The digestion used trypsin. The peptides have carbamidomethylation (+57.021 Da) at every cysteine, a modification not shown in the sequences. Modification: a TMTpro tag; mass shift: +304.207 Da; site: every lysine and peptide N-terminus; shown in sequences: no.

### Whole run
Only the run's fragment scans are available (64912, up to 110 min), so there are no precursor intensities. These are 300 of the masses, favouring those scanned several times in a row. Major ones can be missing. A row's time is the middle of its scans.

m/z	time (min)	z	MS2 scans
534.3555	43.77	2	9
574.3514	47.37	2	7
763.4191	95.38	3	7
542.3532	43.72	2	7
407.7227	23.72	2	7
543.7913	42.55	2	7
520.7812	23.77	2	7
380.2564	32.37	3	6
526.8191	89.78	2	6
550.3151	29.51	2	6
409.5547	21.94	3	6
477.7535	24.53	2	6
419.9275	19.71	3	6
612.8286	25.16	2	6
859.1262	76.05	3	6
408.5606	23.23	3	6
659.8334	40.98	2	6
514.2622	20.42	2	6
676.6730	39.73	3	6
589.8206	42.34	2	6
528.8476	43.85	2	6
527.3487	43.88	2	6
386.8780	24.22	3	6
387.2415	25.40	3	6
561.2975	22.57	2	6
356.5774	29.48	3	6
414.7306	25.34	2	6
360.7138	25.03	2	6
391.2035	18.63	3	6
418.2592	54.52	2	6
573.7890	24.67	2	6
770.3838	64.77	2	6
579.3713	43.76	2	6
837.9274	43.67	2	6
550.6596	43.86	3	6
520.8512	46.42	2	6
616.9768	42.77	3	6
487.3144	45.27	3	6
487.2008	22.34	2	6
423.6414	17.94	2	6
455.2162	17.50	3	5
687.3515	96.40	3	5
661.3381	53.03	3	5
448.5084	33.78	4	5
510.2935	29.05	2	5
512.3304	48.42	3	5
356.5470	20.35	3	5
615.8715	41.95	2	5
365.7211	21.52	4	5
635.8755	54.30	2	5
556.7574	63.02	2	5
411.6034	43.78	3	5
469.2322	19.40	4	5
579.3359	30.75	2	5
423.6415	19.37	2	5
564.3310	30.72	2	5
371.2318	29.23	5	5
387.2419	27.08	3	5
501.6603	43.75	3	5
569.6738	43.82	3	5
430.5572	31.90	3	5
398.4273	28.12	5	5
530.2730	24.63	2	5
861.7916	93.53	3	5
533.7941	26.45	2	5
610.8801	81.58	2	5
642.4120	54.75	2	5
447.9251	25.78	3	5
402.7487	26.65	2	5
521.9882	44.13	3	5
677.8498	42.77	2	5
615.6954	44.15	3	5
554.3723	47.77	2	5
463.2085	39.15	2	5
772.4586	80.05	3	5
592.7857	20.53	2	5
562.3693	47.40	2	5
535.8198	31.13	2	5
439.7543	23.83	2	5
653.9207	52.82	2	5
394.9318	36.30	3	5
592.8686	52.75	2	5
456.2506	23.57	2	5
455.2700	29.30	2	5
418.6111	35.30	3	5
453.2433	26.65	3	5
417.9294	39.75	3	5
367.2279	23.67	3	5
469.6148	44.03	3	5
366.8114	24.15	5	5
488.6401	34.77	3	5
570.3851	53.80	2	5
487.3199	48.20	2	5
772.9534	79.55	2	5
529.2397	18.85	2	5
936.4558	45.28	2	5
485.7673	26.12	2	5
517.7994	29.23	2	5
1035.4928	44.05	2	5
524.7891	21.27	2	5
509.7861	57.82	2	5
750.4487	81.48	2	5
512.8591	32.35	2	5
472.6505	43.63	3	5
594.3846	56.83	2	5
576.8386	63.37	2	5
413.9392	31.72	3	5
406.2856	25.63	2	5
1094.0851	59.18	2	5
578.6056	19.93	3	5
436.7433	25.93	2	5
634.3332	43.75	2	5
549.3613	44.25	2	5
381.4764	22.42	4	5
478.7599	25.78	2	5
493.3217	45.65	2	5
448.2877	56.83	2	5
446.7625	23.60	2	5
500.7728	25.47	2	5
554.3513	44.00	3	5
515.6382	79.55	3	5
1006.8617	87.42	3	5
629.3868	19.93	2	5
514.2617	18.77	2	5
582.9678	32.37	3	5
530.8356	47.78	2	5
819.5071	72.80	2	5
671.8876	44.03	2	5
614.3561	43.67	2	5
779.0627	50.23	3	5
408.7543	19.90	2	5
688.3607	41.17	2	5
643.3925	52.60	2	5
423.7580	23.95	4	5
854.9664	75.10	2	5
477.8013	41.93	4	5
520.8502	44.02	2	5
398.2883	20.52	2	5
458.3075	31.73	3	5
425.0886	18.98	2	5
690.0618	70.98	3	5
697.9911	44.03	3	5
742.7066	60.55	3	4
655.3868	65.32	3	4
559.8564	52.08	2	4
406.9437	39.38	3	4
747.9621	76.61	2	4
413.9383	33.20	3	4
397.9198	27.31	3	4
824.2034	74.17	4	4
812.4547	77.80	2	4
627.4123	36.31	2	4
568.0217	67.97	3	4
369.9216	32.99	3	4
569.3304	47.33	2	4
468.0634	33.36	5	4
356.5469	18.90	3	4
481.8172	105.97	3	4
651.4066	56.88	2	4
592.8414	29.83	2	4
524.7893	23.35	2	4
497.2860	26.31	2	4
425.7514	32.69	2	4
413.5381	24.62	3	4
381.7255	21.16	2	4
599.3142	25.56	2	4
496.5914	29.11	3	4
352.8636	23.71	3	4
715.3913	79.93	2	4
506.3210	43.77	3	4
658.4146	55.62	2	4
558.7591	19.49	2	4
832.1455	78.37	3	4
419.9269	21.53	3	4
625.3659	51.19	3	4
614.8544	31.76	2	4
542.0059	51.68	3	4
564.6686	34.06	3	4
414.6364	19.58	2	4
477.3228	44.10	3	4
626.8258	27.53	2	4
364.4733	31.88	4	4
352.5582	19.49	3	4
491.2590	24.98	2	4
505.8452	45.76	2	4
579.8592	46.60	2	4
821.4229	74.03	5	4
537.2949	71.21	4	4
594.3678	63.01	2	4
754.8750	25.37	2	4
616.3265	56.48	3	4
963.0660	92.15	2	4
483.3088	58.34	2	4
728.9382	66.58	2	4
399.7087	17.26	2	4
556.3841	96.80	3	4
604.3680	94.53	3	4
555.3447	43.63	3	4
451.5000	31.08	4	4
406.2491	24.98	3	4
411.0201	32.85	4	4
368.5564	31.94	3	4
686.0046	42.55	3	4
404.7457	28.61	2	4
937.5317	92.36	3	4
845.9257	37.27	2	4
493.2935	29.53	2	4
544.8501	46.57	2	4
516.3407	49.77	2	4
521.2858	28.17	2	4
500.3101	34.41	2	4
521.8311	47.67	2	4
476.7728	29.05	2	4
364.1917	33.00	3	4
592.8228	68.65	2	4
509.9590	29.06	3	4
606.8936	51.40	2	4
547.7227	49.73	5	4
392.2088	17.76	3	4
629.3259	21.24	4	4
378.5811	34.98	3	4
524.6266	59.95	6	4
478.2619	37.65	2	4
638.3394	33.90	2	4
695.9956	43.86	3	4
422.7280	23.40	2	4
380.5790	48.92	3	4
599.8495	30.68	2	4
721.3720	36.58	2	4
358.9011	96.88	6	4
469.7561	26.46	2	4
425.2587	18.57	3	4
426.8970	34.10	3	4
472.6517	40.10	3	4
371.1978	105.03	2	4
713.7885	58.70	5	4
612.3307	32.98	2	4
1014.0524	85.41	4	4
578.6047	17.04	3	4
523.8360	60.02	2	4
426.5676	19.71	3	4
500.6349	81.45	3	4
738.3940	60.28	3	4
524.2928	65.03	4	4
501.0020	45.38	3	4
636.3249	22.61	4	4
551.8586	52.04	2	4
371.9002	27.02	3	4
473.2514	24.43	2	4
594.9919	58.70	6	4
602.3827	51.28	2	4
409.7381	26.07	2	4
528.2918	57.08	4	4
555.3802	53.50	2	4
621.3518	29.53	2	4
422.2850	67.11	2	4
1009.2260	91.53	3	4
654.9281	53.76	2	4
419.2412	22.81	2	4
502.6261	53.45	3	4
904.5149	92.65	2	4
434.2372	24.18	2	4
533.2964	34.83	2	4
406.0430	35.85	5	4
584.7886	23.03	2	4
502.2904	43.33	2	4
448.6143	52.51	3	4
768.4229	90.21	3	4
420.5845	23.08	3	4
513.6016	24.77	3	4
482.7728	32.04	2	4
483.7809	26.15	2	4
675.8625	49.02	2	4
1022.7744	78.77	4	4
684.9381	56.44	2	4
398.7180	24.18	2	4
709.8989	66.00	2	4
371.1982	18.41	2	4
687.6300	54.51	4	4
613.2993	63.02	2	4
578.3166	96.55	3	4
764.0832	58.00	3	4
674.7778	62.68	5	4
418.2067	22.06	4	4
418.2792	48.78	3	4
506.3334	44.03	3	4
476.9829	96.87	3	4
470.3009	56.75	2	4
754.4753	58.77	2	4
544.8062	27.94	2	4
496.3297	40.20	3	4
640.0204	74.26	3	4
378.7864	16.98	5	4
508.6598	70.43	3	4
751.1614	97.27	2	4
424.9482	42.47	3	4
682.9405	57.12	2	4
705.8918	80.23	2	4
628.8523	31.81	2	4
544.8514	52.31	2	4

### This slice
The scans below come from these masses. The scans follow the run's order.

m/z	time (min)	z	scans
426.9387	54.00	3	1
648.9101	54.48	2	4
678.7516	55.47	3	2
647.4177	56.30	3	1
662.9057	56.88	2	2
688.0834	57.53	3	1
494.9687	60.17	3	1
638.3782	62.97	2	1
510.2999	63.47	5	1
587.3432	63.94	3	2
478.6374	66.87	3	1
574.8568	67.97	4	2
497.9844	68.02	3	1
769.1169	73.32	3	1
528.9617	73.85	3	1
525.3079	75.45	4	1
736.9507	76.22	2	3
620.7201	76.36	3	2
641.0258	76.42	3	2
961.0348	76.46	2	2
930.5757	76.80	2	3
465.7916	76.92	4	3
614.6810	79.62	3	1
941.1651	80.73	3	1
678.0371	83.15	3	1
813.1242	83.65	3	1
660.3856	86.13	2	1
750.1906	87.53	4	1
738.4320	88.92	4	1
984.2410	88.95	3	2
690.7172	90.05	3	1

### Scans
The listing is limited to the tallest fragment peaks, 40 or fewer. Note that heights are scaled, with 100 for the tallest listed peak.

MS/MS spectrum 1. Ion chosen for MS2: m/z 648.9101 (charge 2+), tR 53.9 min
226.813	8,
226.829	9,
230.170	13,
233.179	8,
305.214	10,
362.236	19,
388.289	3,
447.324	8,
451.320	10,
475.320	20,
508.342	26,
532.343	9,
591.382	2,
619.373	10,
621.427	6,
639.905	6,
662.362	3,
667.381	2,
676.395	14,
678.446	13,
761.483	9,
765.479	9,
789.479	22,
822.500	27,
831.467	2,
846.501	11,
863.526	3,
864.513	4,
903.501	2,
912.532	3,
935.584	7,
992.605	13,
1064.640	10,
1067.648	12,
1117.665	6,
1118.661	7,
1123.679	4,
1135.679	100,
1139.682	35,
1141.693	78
Possible sequences:
1. GIGSGLGK (prob. 99%)
Fragment ions: y6 at 822.500; y2 at 508.342; b6 at 789.479; b2 at 475.320; b1 at 362.236; b5 at 676.395; y4 at 678.446; b7 at 846.501; intact tag at 305.214; b4 at 619.373; y1 at 451.320; b3 at 532.343; y5 at 765.479; a6 at 761.483; a2 at 447.324; y7 at 935.584; p-H2O²⁺ at 639.905; y3 at 621.427; a4 at 591.382

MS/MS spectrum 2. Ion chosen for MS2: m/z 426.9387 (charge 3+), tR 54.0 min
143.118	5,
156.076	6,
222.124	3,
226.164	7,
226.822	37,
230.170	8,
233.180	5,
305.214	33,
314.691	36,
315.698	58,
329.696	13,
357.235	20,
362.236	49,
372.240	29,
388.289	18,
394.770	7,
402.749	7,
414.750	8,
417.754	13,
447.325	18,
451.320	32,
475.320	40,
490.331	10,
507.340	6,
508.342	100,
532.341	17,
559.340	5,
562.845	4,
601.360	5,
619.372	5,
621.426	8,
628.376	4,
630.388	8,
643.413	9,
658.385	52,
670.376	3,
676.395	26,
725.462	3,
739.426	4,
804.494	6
Against scan 1, the neutral mass is about 18.01 Da lighter. The peaks in common include scan 1's b1, b2, b3, y1, y2 and y3. Shifted by that mass: scan 1's b4 to 601.360, b5 to 658.385, y6 to 804.494.
Possible sequences:
1. GIGS(-18.01)GLGK (prob. 55%)
Fragment ions: y2 at 508.342; b5 at 658.385; b1 at 362.236; b2 at 475.320; intact tag at 305.214; y1 at 451.320; a2 at 447.325; b3 at 532.341; y2-H2O at 490.331; a5 at 630.388; y3 at 621.426; y1²⁺ at 226.164; y6²⁺ at 402.749; y6 at 804.494; b4 at 601.360

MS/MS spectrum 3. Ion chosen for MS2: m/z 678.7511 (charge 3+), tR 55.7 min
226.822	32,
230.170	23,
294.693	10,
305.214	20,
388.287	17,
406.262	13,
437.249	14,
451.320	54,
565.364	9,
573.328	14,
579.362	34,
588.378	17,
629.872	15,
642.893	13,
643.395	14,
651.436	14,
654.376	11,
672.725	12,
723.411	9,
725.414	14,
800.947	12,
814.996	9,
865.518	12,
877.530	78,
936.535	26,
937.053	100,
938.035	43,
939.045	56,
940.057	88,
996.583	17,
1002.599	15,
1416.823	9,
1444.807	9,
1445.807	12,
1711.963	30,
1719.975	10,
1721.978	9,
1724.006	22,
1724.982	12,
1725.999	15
Possible sequences:
1. TFTAKPETVK (prob. 99%)
Fragment ions: y5 at 877.530; y1 at 451.320; b5²⁺ at 579.362; intact tag at 305.214; b4 at 725.414; y3 at 651.436; b1 at 406.262; b3 at 654.376; y9²⁺ at 814.996

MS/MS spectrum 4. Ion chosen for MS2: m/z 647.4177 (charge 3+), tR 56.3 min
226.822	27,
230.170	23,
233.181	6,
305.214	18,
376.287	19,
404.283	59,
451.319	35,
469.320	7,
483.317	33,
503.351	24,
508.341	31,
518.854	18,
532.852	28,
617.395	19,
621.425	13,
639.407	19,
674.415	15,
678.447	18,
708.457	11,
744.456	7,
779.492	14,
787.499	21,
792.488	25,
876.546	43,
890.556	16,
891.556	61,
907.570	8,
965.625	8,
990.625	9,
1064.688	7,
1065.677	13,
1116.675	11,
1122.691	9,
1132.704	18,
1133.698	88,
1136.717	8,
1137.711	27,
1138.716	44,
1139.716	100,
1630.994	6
Possible sequences:
1. VKEVPAGSLK (prob. 98%)
Fragment ions: b1 at 404.283; y6 at 876.546; y1 at 451.319; b3²⁺ at 483.317; b4²⁺ at 532.852; a1 at 376.287; intact tag at 305.214; y5 at 779.492; y4 at 708.457; b3 at 965.625; b4 at 1064.688
Likely interfering peptide: VVNGLGK, charge 2, m/z 647.92; its peaks: b2 at 503.351; y2 at 508.341; b3 at 617.395; y3 at 621.425; b4 at 674.415; y4 at 678.447; b5 at 787.499; y5 at 792.488; y6 at 891.556

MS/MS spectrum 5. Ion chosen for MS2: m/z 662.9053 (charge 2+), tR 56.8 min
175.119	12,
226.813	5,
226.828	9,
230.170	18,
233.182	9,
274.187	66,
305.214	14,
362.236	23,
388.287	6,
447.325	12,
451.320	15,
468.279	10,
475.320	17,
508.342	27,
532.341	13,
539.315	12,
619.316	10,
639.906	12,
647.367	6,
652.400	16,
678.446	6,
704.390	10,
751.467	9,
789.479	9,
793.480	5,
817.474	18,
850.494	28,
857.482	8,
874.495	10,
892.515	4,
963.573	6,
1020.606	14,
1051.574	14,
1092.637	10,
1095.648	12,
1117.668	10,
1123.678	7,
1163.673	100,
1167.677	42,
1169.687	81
Against scan 1, this peptide measures about 27.99 Da heavier. Shared peaks include scan 1's b1, b2, b3, y1, y2 and y4. Shifted by that mass: that scan's b4 to 647.367, b5 to 704.390, b6 to 817.474, b7 to 874.495, y5 to 793.480.
Possible sequences:
1. GIGS(+27.99)GLGK (prob. 90%)
Fragment ions: y6 at 850.494; y2 at 508.342; b1 at 362.236; b6 at 817.474; b2 at 475.320; y1 at 451.320; intact tag at 305.214; b3 at 532.341; a2 at 447.325; b7 at 874.495; b5 at 704.390; a6 at 789.479; y7 at 963.573; y4 at 678.446; b4 at 647.367; y5 at 793.480

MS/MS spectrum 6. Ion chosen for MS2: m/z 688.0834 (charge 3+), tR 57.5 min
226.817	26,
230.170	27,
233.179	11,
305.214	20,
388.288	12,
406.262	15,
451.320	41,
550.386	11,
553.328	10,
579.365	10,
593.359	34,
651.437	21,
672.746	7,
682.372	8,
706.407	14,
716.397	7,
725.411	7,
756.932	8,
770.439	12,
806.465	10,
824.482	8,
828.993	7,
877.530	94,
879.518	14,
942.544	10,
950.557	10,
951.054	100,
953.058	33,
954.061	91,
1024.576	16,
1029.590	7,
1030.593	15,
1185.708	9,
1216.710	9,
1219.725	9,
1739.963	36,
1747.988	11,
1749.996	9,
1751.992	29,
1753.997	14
Compared with scan 3, this peptide measures about 28.00 Da heavier. Recurring here: scan 3's b1, y1, y3 and y5. Shifted by that mass, divided by the ion's charge: scan 3's b3 to 682.372, b5²⁺ to 593.359, y9²⁺ to 828.993.
Possible sequences:
1. TFT(+27.99)AKPETVK (prob. 90%)
Fragment ions: y5 at 877.530; y1 at 451.320; b5²⁺ at 593.359; y3 at 651.437; intact tag at 305.214; b1 at 406.262; b7²⁺ at 706.407; y2 at 550.386; b9²⁺ at 806.465; b2 at 553.328; b5 at 1185.708; b8²⁺ at 756.932; b3 at 682.372; y9²⁺ at 828.993

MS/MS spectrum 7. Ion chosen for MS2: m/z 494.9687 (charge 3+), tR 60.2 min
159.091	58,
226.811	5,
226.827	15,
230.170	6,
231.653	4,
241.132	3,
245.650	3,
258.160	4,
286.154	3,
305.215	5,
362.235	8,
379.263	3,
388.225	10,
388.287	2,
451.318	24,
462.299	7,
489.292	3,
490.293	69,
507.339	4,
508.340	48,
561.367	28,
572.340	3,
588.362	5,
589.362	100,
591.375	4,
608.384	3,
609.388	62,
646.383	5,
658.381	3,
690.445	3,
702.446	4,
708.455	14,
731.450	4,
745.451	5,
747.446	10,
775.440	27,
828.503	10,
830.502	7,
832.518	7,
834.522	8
Possible sequences:
1. GQVWVTGK (prob. 99%)
Fragment ions: b3 at 589.362; b2 at 490.293; y3 at 609.388; Imm-W at 159.091; y2 at 508.340; a3 at 561.367; b4 at 775.440; y1 at 451.318; y4 at 708.455; a4 at 747.446; b1 at 362.235; a2 at 462.299; intact tag at 305.215; int(VW-CO) at 258.160; y3-H2O at 591.375; p-NH3³⁺ at 489.292; b3-NH3 at 572.340; y4-H2O at 690.445; int(VW) at 286.154

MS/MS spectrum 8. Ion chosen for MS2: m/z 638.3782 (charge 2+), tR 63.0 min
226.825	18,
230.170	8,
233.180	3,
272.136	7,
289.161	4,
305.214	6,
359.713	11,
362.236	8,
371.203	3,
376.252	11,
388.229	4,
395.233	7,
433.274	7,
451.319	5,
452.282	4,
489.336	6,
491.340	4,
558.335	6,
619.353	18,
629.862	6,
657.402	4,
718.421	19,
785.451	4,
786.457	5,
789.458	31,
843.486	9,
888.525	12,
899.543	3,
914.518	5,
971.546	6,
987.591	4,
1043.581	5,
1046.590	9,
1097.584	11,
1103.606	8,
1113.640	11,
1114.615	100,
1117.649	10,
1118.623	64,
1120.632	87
Possible sequences:
1. GAWVAVVNR (prob. 99%)
Fragment ions: b5 at 789.458; b4 at 718.421; b3 at 619.353; b6 at 888.525; y7 at 843.486; b1 at 362.236; y2-NH3 at 272.136; b2 at 433.274; intact tag at 305.214; y5 at 558.335; p-NH3²⁺ at 629.862; y8 at 914.518; b7 at 987.591; y6 at 657.402; y2 at 289.161; y3 at 388.229; y3-NH3 at 371.203

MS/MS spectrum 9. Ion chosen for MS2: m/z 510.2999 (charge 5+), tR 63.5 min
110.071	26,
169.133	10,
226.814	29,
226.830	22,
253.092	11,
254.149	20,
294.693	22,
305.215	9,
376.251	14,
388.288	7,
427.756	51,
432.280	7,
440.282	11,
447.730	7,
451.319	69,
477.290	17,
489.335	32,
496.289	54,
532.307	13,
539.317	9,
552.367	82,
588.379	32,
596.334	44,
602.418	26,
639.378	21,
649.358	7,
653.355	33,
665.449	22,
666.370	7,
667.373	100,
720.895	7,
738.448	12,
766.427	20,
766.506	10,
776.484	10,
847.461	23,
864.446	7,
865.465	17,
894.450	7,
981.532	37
Possible sequences: unidentified

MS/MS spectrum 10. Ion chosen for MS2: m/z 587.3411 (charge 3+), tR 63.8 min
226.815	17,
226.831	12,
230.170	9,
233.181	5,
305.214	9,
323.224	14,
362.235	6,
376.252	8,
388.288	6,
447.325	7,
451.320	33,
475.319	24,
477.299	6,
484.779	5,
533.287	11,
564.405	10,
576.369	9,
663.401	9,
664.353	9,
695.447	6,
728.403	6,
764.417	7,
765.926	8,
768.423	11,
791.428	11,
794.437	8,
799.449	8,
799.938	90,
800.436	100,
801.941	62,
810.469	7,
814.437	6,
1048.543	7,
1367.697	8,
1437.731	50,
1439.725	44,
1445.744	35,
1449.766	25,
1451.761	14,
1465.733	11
Possible sequences:
1. ATVSMRDMLK (prob. 99%)
Fragment ions: y1 at 451.320; b7²⁺ at 533.287; y2 at 564.405; intact tag at 305.214; b4 at 663.401; b3 at 576.369; b5 at 794.437; b1 at 376.252; b7-NH3 at 1048.543; y4 at 810.469; b2 at 477.299; y3 at 695.447

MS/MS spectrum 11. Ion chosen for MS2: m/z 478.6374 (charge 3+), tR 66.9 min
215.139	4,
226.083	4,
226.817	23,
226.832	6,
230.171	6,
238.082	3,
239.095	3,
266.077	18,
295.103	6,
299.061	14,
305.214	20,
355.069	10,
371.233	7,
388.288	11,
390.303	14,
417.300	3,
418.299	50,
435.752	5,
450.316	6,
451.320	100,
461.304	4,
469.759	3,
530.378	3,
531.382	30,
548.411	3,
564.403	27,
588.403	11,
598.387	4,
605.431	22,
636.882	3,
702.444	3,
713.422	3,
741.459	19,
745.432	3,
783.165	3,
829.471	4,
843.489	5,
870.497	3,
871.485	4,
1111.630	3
Possible sequences: not identified

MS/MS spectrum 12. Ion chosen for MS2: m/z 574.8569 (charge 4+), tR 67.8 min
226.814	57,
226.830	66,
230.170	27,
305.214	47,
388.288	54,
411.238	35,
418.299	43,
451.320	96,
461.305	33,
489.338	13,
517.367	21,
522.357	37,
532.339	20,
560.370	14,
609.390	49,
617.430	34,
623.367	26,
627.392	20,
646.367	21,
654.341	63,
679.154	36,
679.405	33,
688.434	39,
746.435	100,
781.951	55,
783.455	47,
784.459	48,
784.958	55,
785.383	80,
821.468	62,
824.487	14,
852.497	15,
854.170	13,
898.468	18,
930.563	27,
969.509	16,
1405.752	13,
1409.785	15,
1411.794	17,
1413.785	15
Possible sequences:
1. IVGDGIAIKPTGN(+0.98)K (prob. 98%)
Fragment ions: b5 at 746.435; y1 at 451.320; y5 at 821.468; intact tag at 305.214; b1 at 418.299; int(KPTG) at 688.434; y5²⁺ at 411.238; int(AIK) at 617.430; b7 at 930.563; y3 at 623.367; b2 at 517.367; y6²⁺ at 627.392

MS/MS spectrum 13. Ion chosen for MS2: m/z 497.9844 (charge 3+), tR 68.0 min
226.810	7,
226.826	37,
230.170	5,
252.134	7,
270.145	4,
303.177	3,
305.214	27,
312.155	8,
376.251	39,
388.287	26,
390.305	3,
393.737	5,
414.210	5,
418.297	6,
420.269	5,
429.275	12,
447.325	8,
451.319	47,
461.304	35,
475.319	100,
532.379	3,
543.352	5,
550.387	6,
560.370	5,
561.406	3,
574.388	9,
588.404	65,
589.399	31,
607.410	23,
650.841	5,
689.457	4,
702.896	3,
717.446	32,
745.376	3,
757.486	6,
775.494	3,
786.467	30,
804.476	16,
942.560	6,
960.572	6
Possible sequences: no reliable match

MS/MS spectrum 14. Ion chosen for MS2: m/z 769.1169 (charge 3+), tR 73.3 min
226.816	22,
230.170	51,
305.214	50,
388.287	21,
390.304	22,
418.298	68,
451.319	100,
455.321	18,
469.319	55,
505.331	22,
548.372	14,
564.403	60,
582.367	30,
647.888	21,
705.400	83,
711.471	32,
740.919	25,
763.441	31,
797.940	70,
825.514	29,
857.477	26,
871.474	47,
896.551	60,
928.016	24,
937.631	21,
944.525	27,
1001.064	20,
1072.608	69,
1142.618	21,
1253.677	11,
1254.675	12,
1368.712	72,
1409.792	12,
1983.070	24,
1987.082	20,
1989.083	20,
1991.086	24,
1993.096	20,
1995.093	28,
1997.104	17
Possible sequences:
1. ISKPEMDANFLK (prob. 99%)
Fragment ions: y1 at 451.319; b7²⁺ at 705.400; y9 at 1368.712; b9²⁺ at 797.940; b1 at 418.298; y5 at 896.551; y2 at 564.403; b3²⁺ at 469.319; intact tag at 305.214; b10²⁺ at 871.474; y3 at 711.471; p-NH3³⁺ at 763.441; b5²⁺ at 582.367; y4 at 825.514; y11²⁺ at 944.525; b8²⁺ at 740.919; b11²⁺ at 928.016; a1 at 390.304; b2 at 505.331; y7 at 1142.618; b6²⁺ at 647.888; b3 at 937.631; b7 at 1409.792

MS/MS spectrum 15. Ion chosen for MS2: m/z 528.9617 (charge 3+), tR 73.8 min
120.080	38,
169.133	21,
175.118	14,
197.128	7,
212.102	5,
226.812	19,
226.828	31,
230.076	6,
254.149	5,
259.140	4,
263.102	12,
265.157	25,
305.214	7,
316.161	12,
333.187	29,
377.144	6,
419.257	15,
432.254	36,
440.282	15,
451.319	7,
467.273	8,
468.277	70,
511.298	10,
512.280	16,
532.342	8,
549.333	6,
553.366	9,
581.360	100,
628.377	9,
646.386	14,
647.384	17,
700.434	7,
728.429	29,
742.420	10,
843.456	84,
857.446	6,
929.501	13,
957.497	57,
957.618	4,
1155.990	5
Possible sequences:
1. YLFDNVPVGTR (prob. 99%)
Fragment ions: b2 at 581.360; b4 at 843.456; b1 at 468.277; b5 at 957.497; Imm-F at 120.080; y4 at 432.254; b3 at 728.429; y3 at 333.187; y5²⁺ at 265.157; int(VP-CO) at 169.133; y5-NH3 at 512.280; a1 at 440.282; y1 at 175.118; a5 at 929.501; y3-NH3 at 316.161; int(FD) at 263.102; y5-H2O at 511.298; y7 at 742.420; y6 at 628.377; a2 at 553.366; intact tag at 305.214; a3 at 700.434; int(VP) at 197.128; y8 at 857.446; int(DN) at 230.076; int(FDN) at 377.144; int(PVG) at 254.149; y2-NH3 at 259.140

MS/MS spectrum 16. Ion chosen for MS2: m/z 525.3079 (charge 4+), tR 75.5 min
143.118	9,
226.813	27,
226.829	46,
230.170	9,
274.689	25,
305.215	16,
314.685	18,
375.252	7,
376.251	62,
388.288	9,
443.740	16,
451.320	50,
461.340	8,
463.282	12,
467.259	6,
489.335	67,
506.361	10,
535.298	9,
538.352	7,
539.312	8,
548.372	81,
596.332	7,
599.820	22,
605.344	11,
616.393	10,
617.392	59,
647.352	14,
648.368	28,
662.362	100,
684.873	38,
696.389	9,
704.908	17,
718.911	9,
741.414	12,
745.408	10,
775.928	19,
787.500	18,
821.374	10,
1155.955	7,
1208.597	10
Possible sequences:
1. ALQLGIEASNINPK with a sodium ion in place of a proton (+21.982 Da) (unlocalised) (prob. 90%)
Fragment ions: y2 at 548.372; b2 at 489.335; b1 at 376.251; b3 at 617.392; y1 at 451.320; y10²⁺ at 684.873; y2²⁺ at 274.689; y8²⁺ at 599.820; b5 at 787.500; intact tag at 305.215; y9-H2O²⁺ at 647.352; y11²⁺ at 741.414; a2 at 461.340

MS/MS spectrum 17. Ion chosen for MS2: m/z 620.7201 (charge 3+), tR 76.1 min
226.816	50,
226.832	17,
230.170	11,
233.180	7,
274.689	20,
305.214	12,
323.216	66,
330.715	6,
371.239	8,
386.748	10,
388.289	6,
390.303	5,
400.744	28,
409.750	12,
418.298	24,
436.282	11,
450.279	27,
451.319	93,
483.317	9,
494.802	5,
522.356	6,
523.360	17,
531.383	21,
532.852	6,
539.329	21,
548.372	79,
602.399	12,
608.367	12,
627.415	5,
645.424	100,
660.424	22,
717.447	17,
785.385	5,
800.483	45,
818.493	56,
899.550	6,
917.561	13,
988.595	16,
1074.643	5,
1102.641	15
Possible sequences:
1. ILEGTVANLPPK (prob. 99%)
Fragment ions: y3 at 645.424; y1 at 451.319; y2 at 548.372; y3²⁺ at 323.216; b5 at 818.493; b5-H2O at 800.483; b1 at 418.298; b3 at 660.424; b2 at 531.383; y2²⁺ at 274.689; b4 at 717.447; b7 at 988.595; b8 at 1102.641; b6 at 917.561; intact tag at 305.214; b6-H2O at 899.550; a8 at 1074.643; a1 at 390.303; y3-H2O at 627.415

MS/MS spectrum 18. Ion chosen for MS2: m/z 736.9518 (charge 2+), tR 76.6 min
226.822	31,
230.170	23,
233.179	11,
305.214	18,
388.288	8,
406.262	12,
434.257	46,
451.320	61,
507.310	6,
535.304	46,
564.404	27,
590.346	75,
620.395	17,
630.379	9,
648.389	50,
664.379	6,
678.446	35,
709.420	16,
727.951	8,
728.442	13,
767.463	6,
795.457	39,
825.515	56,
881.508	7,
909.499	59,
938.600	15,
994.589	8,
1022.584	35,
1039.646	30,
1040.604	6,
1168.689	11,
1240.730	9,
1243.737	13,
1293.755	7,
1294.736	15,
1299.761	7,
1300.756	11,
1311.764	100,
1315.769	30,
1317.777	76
Possible sequences:
1. ETIFNLK (prob. 99%)
Fragment ions: y1 at 451.320; b5 at 909.499; y4 at 825.515; b3 at 648.389; b2 at 535.304; b1 at 434.257; b4 at 795.457; y3 at 678.446; b6 at 1022.584; y6 at 1039.646; y2 at 564.404; intact tag at 305.214; a3 at 620.395; y5 at 938.600; p-NH3²⁺ at 728.442; a1 at 406.262; b3-H2O at 630.379; p-H2O²⁺ at 727.951; a6 at 994.589; a5 at 881.508; a4 at 767.463; a2 at 507.310

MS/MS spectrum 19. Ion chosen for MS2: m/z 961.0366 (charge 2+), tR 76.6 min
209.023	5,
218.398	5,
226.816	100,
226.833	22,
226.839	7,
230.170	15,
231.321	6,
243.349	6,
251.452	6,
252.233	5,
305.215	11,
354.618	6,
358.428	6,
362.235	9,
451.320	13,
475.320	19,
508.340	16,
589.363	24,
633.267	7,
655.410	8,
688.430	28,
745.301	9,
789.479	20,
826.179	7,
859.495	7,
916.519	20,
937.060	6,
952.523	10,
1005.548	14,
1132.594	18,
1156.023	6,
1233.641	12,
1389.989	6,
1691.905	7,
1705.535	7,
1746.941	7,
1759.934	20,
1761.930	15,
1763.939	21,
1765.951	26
Possible sequences:
1. GLNVTSEGGFFGK (prob. 99%)
Fragment ions: b4 at 688.430; b3 at 589.363; y6 at 916.519; b5 at 789.479; b2 at 475.320; y8 at 1132.594; y2 at 508.340; b7 at 1005.548; y1 at 451.320; y9 at 1233.641; intact tag at 305.215; p-NH3²⁺ at 952.523; b1 at 362.235; y3 at 655.410; y5 at 859.495

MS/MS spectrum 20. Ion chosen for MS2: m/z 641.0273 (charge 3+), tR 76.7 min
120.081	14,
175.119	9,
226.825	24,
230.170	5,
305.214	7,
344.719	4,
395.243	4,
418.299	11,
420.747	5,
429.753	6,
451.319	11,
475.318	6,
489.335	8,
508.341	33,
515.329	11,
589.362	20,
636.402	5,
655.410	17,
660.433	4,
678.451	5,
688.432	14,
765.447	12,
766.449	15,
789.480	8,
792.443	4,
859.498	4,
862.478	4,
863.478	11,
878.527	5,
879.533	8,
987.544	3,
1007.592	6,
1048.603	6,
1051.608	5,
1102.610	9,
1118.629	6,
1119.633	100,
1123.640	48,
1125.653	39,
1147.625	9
Same neutral mass as scan 19, in a different charge state and at about the same time. Recurring here: that scan's b2, b3, b4, b5, y1, y2, y3 and y5.
Possible sequences:
1. GLNVTSEGGFFGK (prob. 98%)
Fragment ions: y2 at 508.341; b3 at 589.362; y3 at 655.410; Imm-F at 120.081; b4 at 688.432; y1 at 451.319; b5 at 789.480; intact tag at 305.214; b2 at 475.318; y5 at 859.498; a4 at 660.433; b7-H2O at 987.544
Likely interfering peptide: LAFELQVR, charge 2, m/z 640.39; its peaks: y1 at 175.119; b2 at 489.335; y4 at 515.329; b3 at 636.402; b4 at 765.447; y7 at 862.478; b5 at 878.527

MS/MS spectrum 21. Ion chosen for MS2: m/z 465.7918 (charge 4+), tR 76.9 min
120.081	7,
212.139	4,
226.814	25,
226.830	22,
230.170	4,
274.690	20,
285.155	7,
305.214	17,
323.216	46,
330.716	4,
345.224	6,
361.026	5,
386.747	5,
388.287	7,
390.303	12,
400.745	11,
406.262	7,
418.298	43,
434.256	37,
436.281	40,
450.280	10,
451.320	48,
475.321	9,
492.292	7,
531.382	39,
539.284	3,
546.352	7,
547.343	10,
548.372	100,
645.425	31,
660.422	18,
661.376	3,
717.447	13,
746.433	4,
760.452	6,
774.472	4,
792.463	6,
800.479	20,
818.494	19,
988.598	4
The same neutral mass as scan 17, in a different charge state. The peaks in common include that scan's b4, b5, b7, y1, y2, y2²⁺, y3 and y3²⁺.
Possible sequences:
1. ILEGTVANLPPK (prob. 99%)
Fragment ions: y2 at 548.372; y1 at 451.320; y3²⁺ at 323.216; b1 at 418.298; b2 at 531.382; y3 at 645.425; y2²⁺ at 274.690; b5-H2O at 800.479; b5 at 818.494; b3 at 660.422; intact tag at 305.214; b4 at 717.447; a1 at 390.303; int(VAN) at 285.155; b7 at 988.598

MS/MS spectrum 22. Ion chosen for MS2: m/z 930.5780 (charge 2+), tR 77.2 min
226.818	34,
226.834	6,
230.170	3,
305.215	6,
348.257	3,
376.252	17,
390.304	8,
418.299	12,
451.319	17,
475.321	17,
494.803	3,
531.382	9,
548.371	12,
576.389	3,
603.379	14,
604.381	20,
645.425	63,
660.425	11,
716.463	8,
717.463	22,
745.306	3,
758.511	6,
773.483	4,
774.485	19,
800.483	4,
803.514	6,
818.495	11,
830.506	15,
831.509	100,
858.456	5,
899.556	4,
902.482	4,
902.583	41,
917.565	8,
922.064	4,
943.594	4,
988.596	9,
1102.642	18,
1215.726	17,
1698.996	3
Same neutral mass as scan 17, in a different charge state. Recurring here: that scan's b3, b5, b6, b7, b8, y1, y2 and y3.
Possible sequences:
1. ILEGTVANLPPK (prob. 99%)
Fragment ions: y3 at 645.425; b8 at 1102.642; b9 at 1215.726; y1 at 451.319; b1 at 418.299; y2 at 548.371; b5 at 818.495; b3 at 660.425; b2 at 531.382; b7 at 988.596; b6 at 917.565; a1 at 390.304; intact tag at 305.215; y4 at 758.511; y6 at 943.594; p-NH3²⁺ at 922.064; b5-H2O at 800.483; b6-H2O at 899.556

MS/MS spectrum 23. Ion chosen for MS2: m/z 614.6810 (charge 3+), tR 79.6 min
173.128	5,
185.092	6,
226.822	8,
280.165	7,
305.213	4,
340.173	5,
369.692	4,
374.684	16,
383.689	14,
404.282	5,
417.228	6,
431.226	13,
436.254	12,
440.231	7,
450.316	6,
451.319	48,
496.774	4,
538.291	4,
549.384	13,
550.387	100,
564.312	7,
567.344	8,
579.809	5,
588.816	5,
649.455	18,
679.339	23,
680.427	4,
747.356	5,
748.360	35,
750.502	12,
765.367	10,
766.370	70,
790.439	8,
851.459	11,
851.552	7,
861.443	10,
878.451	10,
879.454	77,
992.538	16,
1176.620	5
Possible sequences:
1. VYLN(+0.98)GSLSTLNSLR (prob. 40%)
Fragment ions: b2 at 567.344; y7 at 790.439; b1 at 404.282; intact tag at 305.213; b3 at 680.427

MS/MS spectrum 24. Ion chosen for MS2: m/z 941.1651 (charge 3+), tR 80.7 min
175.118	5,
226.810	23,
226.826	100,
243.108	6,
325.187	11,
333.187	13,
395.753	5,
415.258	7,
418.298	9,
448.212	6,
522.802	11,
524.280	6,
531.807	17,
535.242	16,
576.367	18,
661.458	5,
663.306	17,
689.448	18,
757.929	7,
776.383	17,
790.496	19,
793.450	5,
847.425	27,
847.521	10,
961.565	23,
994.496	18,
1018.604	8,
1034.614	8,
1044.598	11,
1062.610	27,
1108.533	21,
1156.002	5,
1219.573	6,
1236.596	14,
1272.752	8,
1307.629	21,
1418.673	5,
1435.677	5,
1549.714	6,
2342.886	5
Possible sequences:
1. LGTLTGNTPLNQAQNFALQSDSAR (prob. 99%)
Fragment ions: b8 at 1062.610; y8 at 847.425; b7 at 961.565; y12 at 1307.629; y10 at 1108.533; b5 at 790.496; y9 at 994.496; b4 at 689.448; b3 at 576.367; y6 at 663.306; y7 at 776.383; y5 at 535.242; y11 at 1236.596; y3 at 333.187; int(PLN) at 325.187; b8-H2O at 1044.598; b6 at 847.521; b1 at 418.298; a8 at 1034.614; b10 at 1272.752; y14 at 1549.714; int(NQ) at 243.108; y11-NH3 at 1219.573; y4 at 448.212; int(PLNQA) at 524.280; y1 at 175.118; y13 at 1435.677; a4 at 661.458; y13-NH3 at 1418.673

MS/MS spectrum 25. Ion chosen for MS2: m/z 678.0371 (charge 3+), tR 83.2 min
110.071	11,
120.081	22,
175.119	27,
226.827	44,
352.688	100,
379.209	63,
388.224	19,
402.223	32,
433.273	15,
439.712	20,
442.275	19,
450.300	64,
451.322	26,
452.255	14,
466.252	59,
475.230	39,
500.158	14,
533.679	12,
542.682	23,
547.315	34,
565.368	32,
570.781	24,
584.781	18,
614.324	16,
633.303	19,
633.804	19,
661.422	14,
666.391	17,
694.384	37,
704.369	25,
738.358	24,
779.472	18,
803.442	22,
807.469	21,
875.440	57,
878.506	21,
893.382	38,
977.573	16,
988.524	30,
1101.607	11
Possible sequences:
1. HFDVQLLGGMVLNER (prob. 99%)
Fragment ions: b3²⁺ at 352.688; b5²⁺ at 466.252; y8 at 875.440; b4²⁺ at 402.223; y9 at 988.524; y1 at 175.119; b3 at 704.369; Imm-F at 120.081; b4 at 803.442; b1 at 442.275; Imm-H at 110.071; y10 at 1101.607

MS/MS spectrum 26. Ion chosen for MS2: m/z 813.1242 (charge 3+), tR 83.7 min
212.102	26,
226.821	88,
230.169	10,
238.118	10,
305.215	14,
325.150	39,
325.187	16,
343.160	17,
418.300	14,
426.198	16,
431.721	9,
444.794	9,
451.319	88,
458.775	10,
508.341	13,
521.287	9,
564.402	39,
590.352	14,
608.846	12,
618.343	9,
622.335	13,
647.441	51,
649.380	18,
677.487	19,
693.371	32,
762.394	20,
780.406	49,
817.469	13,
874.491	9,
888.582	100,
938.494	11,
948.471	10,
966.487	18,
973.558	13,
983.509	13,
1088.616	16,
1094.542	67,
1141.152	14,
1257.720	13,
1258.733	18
Possible sequences:
1. SETASWQPSASIPNLLK (prob. 99%)
Fragment ions: y5 at 888.582; y1 at 451.319; b7 at 1094.542; b5 at 780.406; y2 at 564.402; b4 at 693.371; int(PN) at 212.102; b5-H2O at 762.394; y3 at 677.487; b6 at 966.487; int(PSAS) at 343.160; int(IPN) at 325.187; intact tag at 305.215; b3 at 622.335; a6 at 938.494; b6-H2O at 948.471; y5²⁺ at 444.794; b2 at 521.287

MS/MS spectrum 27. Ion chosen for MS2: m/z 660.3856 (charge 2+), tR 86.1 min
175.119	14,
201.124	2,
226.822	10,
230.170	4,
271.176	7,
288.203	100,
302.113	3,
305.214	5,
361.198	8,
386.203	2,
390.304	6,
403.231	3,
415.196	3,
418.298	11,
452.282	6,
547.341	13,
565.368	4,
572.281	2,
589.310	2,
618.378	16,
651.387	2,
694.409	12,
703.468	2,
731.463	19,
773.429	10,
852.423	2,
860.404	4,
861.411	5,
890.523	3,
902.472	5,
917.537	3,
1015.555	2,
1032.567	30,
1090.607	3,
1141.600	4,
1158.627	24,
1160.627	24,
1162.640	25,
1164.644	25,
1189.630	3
Possible sequences:
1. IEALWDLR (prob. 99%)
Fragment ions: y2 at 288.203; b6 at 1032.567; b4 at 731.463; b3 at 618.378; y1 at 175.119; b2 at 547.341; b1 at 418.298; y6 at 773.429; y2-NH3 at 271.176; a1 at 390.304; intact tag at 305.214; y7 at 902.472; b5 at 917.537; int(WD) at 302.113; int(LWD) at 415.196; y3 at 403.231; y3-NH3 at 386.203; a4 at 703.468; y4-NH3 at 572.281; y4 at 589.310

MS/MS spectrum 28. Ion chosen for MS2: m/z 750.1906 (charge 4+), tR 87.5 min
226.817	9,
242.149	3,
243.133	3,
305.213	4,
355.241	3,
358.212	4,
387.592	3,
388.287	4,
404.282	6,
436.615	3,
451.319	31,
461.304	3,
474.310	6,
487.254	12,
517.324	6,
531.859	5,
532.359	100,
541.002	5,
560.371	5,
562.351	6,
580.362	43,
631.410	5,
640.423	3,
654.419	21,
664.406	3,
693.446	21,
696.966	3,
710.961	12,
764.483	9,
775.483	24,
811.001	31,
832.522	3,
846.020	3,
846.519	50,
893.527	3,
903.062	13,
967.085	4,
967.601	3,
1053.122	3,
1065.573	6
Possible sequences:
1. VGVAKPFLEAALQGDEALEK (prob. 99%)
Fragment ions: b5²⁺ at 532.359; b11²⁺ at 846.519; y2 at 580.362; y1 at 451.319; b10²⁺ at 811.001; b9²⁺ at 775.483; b7²⁺ at 654.419; y3 at 693.446; b12²⁺ at 903.062; b8²⁺ at 710.961; int(PFLE) at 487.254; y4 at 764.483; y7 at 1065.573; y2-H2O at 562.351; b1 at 404.282; b3 at 560.371; b4 at 631.410; intact tag at 305.213; int(PFL) at 358.212; b13²⁺ at 967.085; y5 at 893.527; int(LQ) at 242.149; int(LE) at 243.133; b2 at 461.304; b15²⁺ at 1053.122

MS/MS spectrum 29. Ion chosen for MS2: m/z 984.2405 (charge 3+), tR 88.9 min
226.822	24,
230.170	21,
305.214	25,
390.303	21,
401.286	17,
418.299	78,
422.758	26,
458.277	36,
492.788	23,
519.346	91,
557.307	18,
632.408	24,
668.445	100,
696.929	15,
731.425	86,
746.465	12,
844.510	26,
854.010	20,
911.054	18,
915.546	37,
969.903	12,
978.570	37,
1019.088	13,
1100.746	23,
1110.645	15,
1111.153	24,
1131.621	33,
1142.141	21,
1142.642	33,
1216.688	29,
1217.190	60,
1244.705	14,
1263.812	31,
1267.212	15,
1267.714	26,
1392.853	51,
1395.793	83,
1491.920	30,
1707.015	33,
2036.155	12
Possible sequences:
1. LTPDLASELSQVEYKPAVLLR (prob. 99%)
Fragment ions: y6 at 668.445; b2 at 519.346; b4 at 731.425; b1 at 418.299; y19²⁺ isotope at 1217.190; y9 at 1392.853; b6 at 915.546; p-NH3³⁺ at 978.570; b8 at 1131.621; b15²⁺ isotope at 1142.642; y12 at 1707.015; y8 at 1263.812; y10 at 1491.920; y19²⁺ at 1216.688; b5 at 844.510; y20²⁺ isotope at 1267.714; intact tag at 305.214; y8²⁺ at 632.408; y17²⁺ isotope at 1111.153; y7 at 1100.746; a1 at 390.303; b15²⁺ at 1142.141; y12²⁺ at 854.010; y3 at 401.286; y17²⁺ at 1110.645; y20²⁺ at 1267.212; y9²⁺ at 696.929; b9 at 1244.705; y10²⁺ at 746.465; y15 at 2036.155

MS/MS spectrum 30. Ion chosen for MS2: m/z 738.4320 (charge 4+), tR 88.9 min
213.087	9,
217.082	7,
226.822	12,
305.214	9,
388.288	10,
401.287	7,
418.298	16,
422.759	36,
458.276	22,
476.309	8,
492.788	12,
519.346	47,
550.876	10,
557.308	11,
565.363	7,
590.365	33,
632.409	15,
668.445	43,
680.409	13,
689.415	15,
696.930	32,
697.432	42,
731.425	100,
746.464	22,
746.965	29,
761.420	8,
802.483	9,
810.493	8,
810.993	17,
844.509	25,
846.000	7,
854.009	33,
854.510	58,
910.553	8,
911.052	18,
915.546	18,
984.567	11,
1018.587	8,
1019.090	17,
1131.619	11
Same neutral mass as scan 29, at another charge and at about the same time. Shared peaks include that scan's b6, b8, y3, y6, y8²⁺, y9²⁺, y10²⁺ and y12²⁺.
Possible sequences:
1. LTPDLASELSQVEYKPAVLLR (prob. 99%)
Fragment ions: b4 at 731.425; y12²⁺ isotope at 854.510; b2 at 519.346; y6 at 668.445; y9²⁺ isotope at 697.432; y12²⁺ at 854.009; y9²⁺ at 696.930; y10²⁺ isotope at 746.965; b5 at 844.509; y10²⁺ at 746.464; b6 at 915.546; y13²⁺ isotope at 911.052; y15²⁺ isotope at 1019.090; b1 at 418.298; y8²⁺ at 632.409; b8 at 1131.619; b7-H2O at 984.567; y7²⁺ at 550.876; int(PD) at 213.087; intact tag at 305.214; y13²⁺ at 910.553; y15²⁺ at 1018.587; y11²⁺ at 810.493; int(SE) at 217.082; y3 at 401.287

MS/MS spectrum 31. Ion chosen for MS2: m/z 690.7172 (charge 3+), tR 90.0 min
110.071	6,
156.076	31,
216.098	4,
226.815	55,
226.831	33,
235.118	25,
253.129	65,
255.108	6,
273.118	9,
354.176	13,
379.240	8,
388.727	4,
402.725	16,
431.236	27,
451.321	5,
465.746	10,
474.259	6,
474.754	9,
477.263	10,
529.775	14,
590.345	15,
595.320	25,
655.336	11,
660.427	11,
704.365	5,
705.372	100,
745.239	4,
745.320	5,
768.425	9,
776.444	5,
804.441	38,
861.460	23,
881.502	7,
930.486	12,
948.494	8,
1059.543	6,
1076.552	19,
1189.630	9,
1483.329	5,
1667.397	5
Possible sequences:
1. DGLDVGSQLLLSTLTPH (prob. 99%)
Fragment ions: b4 at 705.372; y2 at 253.129; b5 at 804.441; y1 at 156.076; y2-H2O at 235.118; b6 at 861.460; b8 at 1076.552; b3 at 590.345; y3 at 354.176; b7-H2O at 930.486; y6 at 655.336; b2 at 477.263; b9 at 1189.630; int(GSQ) at 273.118; y7 at 768.425; b7 at 948.494; y8 at 881.502; int(GSQ-H2O) at 255.108; Imm-H at 110.071; a5 at 776.444; int(SQ) at 216.098

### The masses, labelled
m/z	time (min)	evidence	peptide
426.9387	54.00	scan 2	GIGS(-18.01)GLGK (uncertain)
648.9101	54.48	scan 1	GIGSGLGK
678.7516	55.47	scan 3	TFTAKPETVK
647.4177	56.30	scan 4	VKEVPAGSLK
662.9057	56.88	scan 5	GIGS(+27.99)GLGK
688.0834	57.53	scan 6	TFT(+27.99)AKPETVK
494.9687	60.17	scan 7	GQVWVTGK
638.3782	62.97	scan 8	GAWVAVVNR
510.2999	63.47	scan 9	unknown
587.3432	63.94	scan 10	ATVSMRDMLK
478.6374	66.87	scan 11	unknown
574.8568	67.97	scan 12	IVGDGIAIKPTGN(+0.98)K
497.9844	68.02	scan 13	unknown
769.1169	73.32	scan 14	ISKPEMDANFLK
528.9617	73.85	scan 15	YLFDNVPVGTR
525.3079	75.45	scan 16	ALQLGIEASNINPK plus a sodium ion in place of a proton (+21.982 Da), site not determined
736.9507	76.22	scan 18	ETIFNLK
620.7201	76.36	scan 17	ILEGTVANLPPK
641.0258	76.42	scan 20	GLNVTSEGGFFGK
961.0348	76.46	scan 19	GLNVTSEGGFFGK
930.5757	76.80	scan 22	ILEGTVANLPPK
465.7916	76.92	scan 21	ILEGTVANLPPK
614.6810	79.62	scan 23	VYLN(+0.98)GSLSTLNSLR (only a guess)
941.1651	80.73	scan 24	LGTLTGNTPLNQAQNFALQSDSAR
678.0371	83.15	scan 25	HFDVQLLGGMVLNER
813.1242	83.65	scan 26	SETASWQPSASIPNLLK
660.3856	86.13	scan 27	IEALWDLR
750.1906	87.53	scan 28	VGVAKPFLEAALQGDEALEK
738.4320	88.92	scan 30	LTPDLASELSQVEYKPAVLLR
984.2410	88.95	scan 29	LTPDLASELSQVEYKPAVLLR
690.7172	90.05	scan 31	DGLDVGSQLLLSTLTPH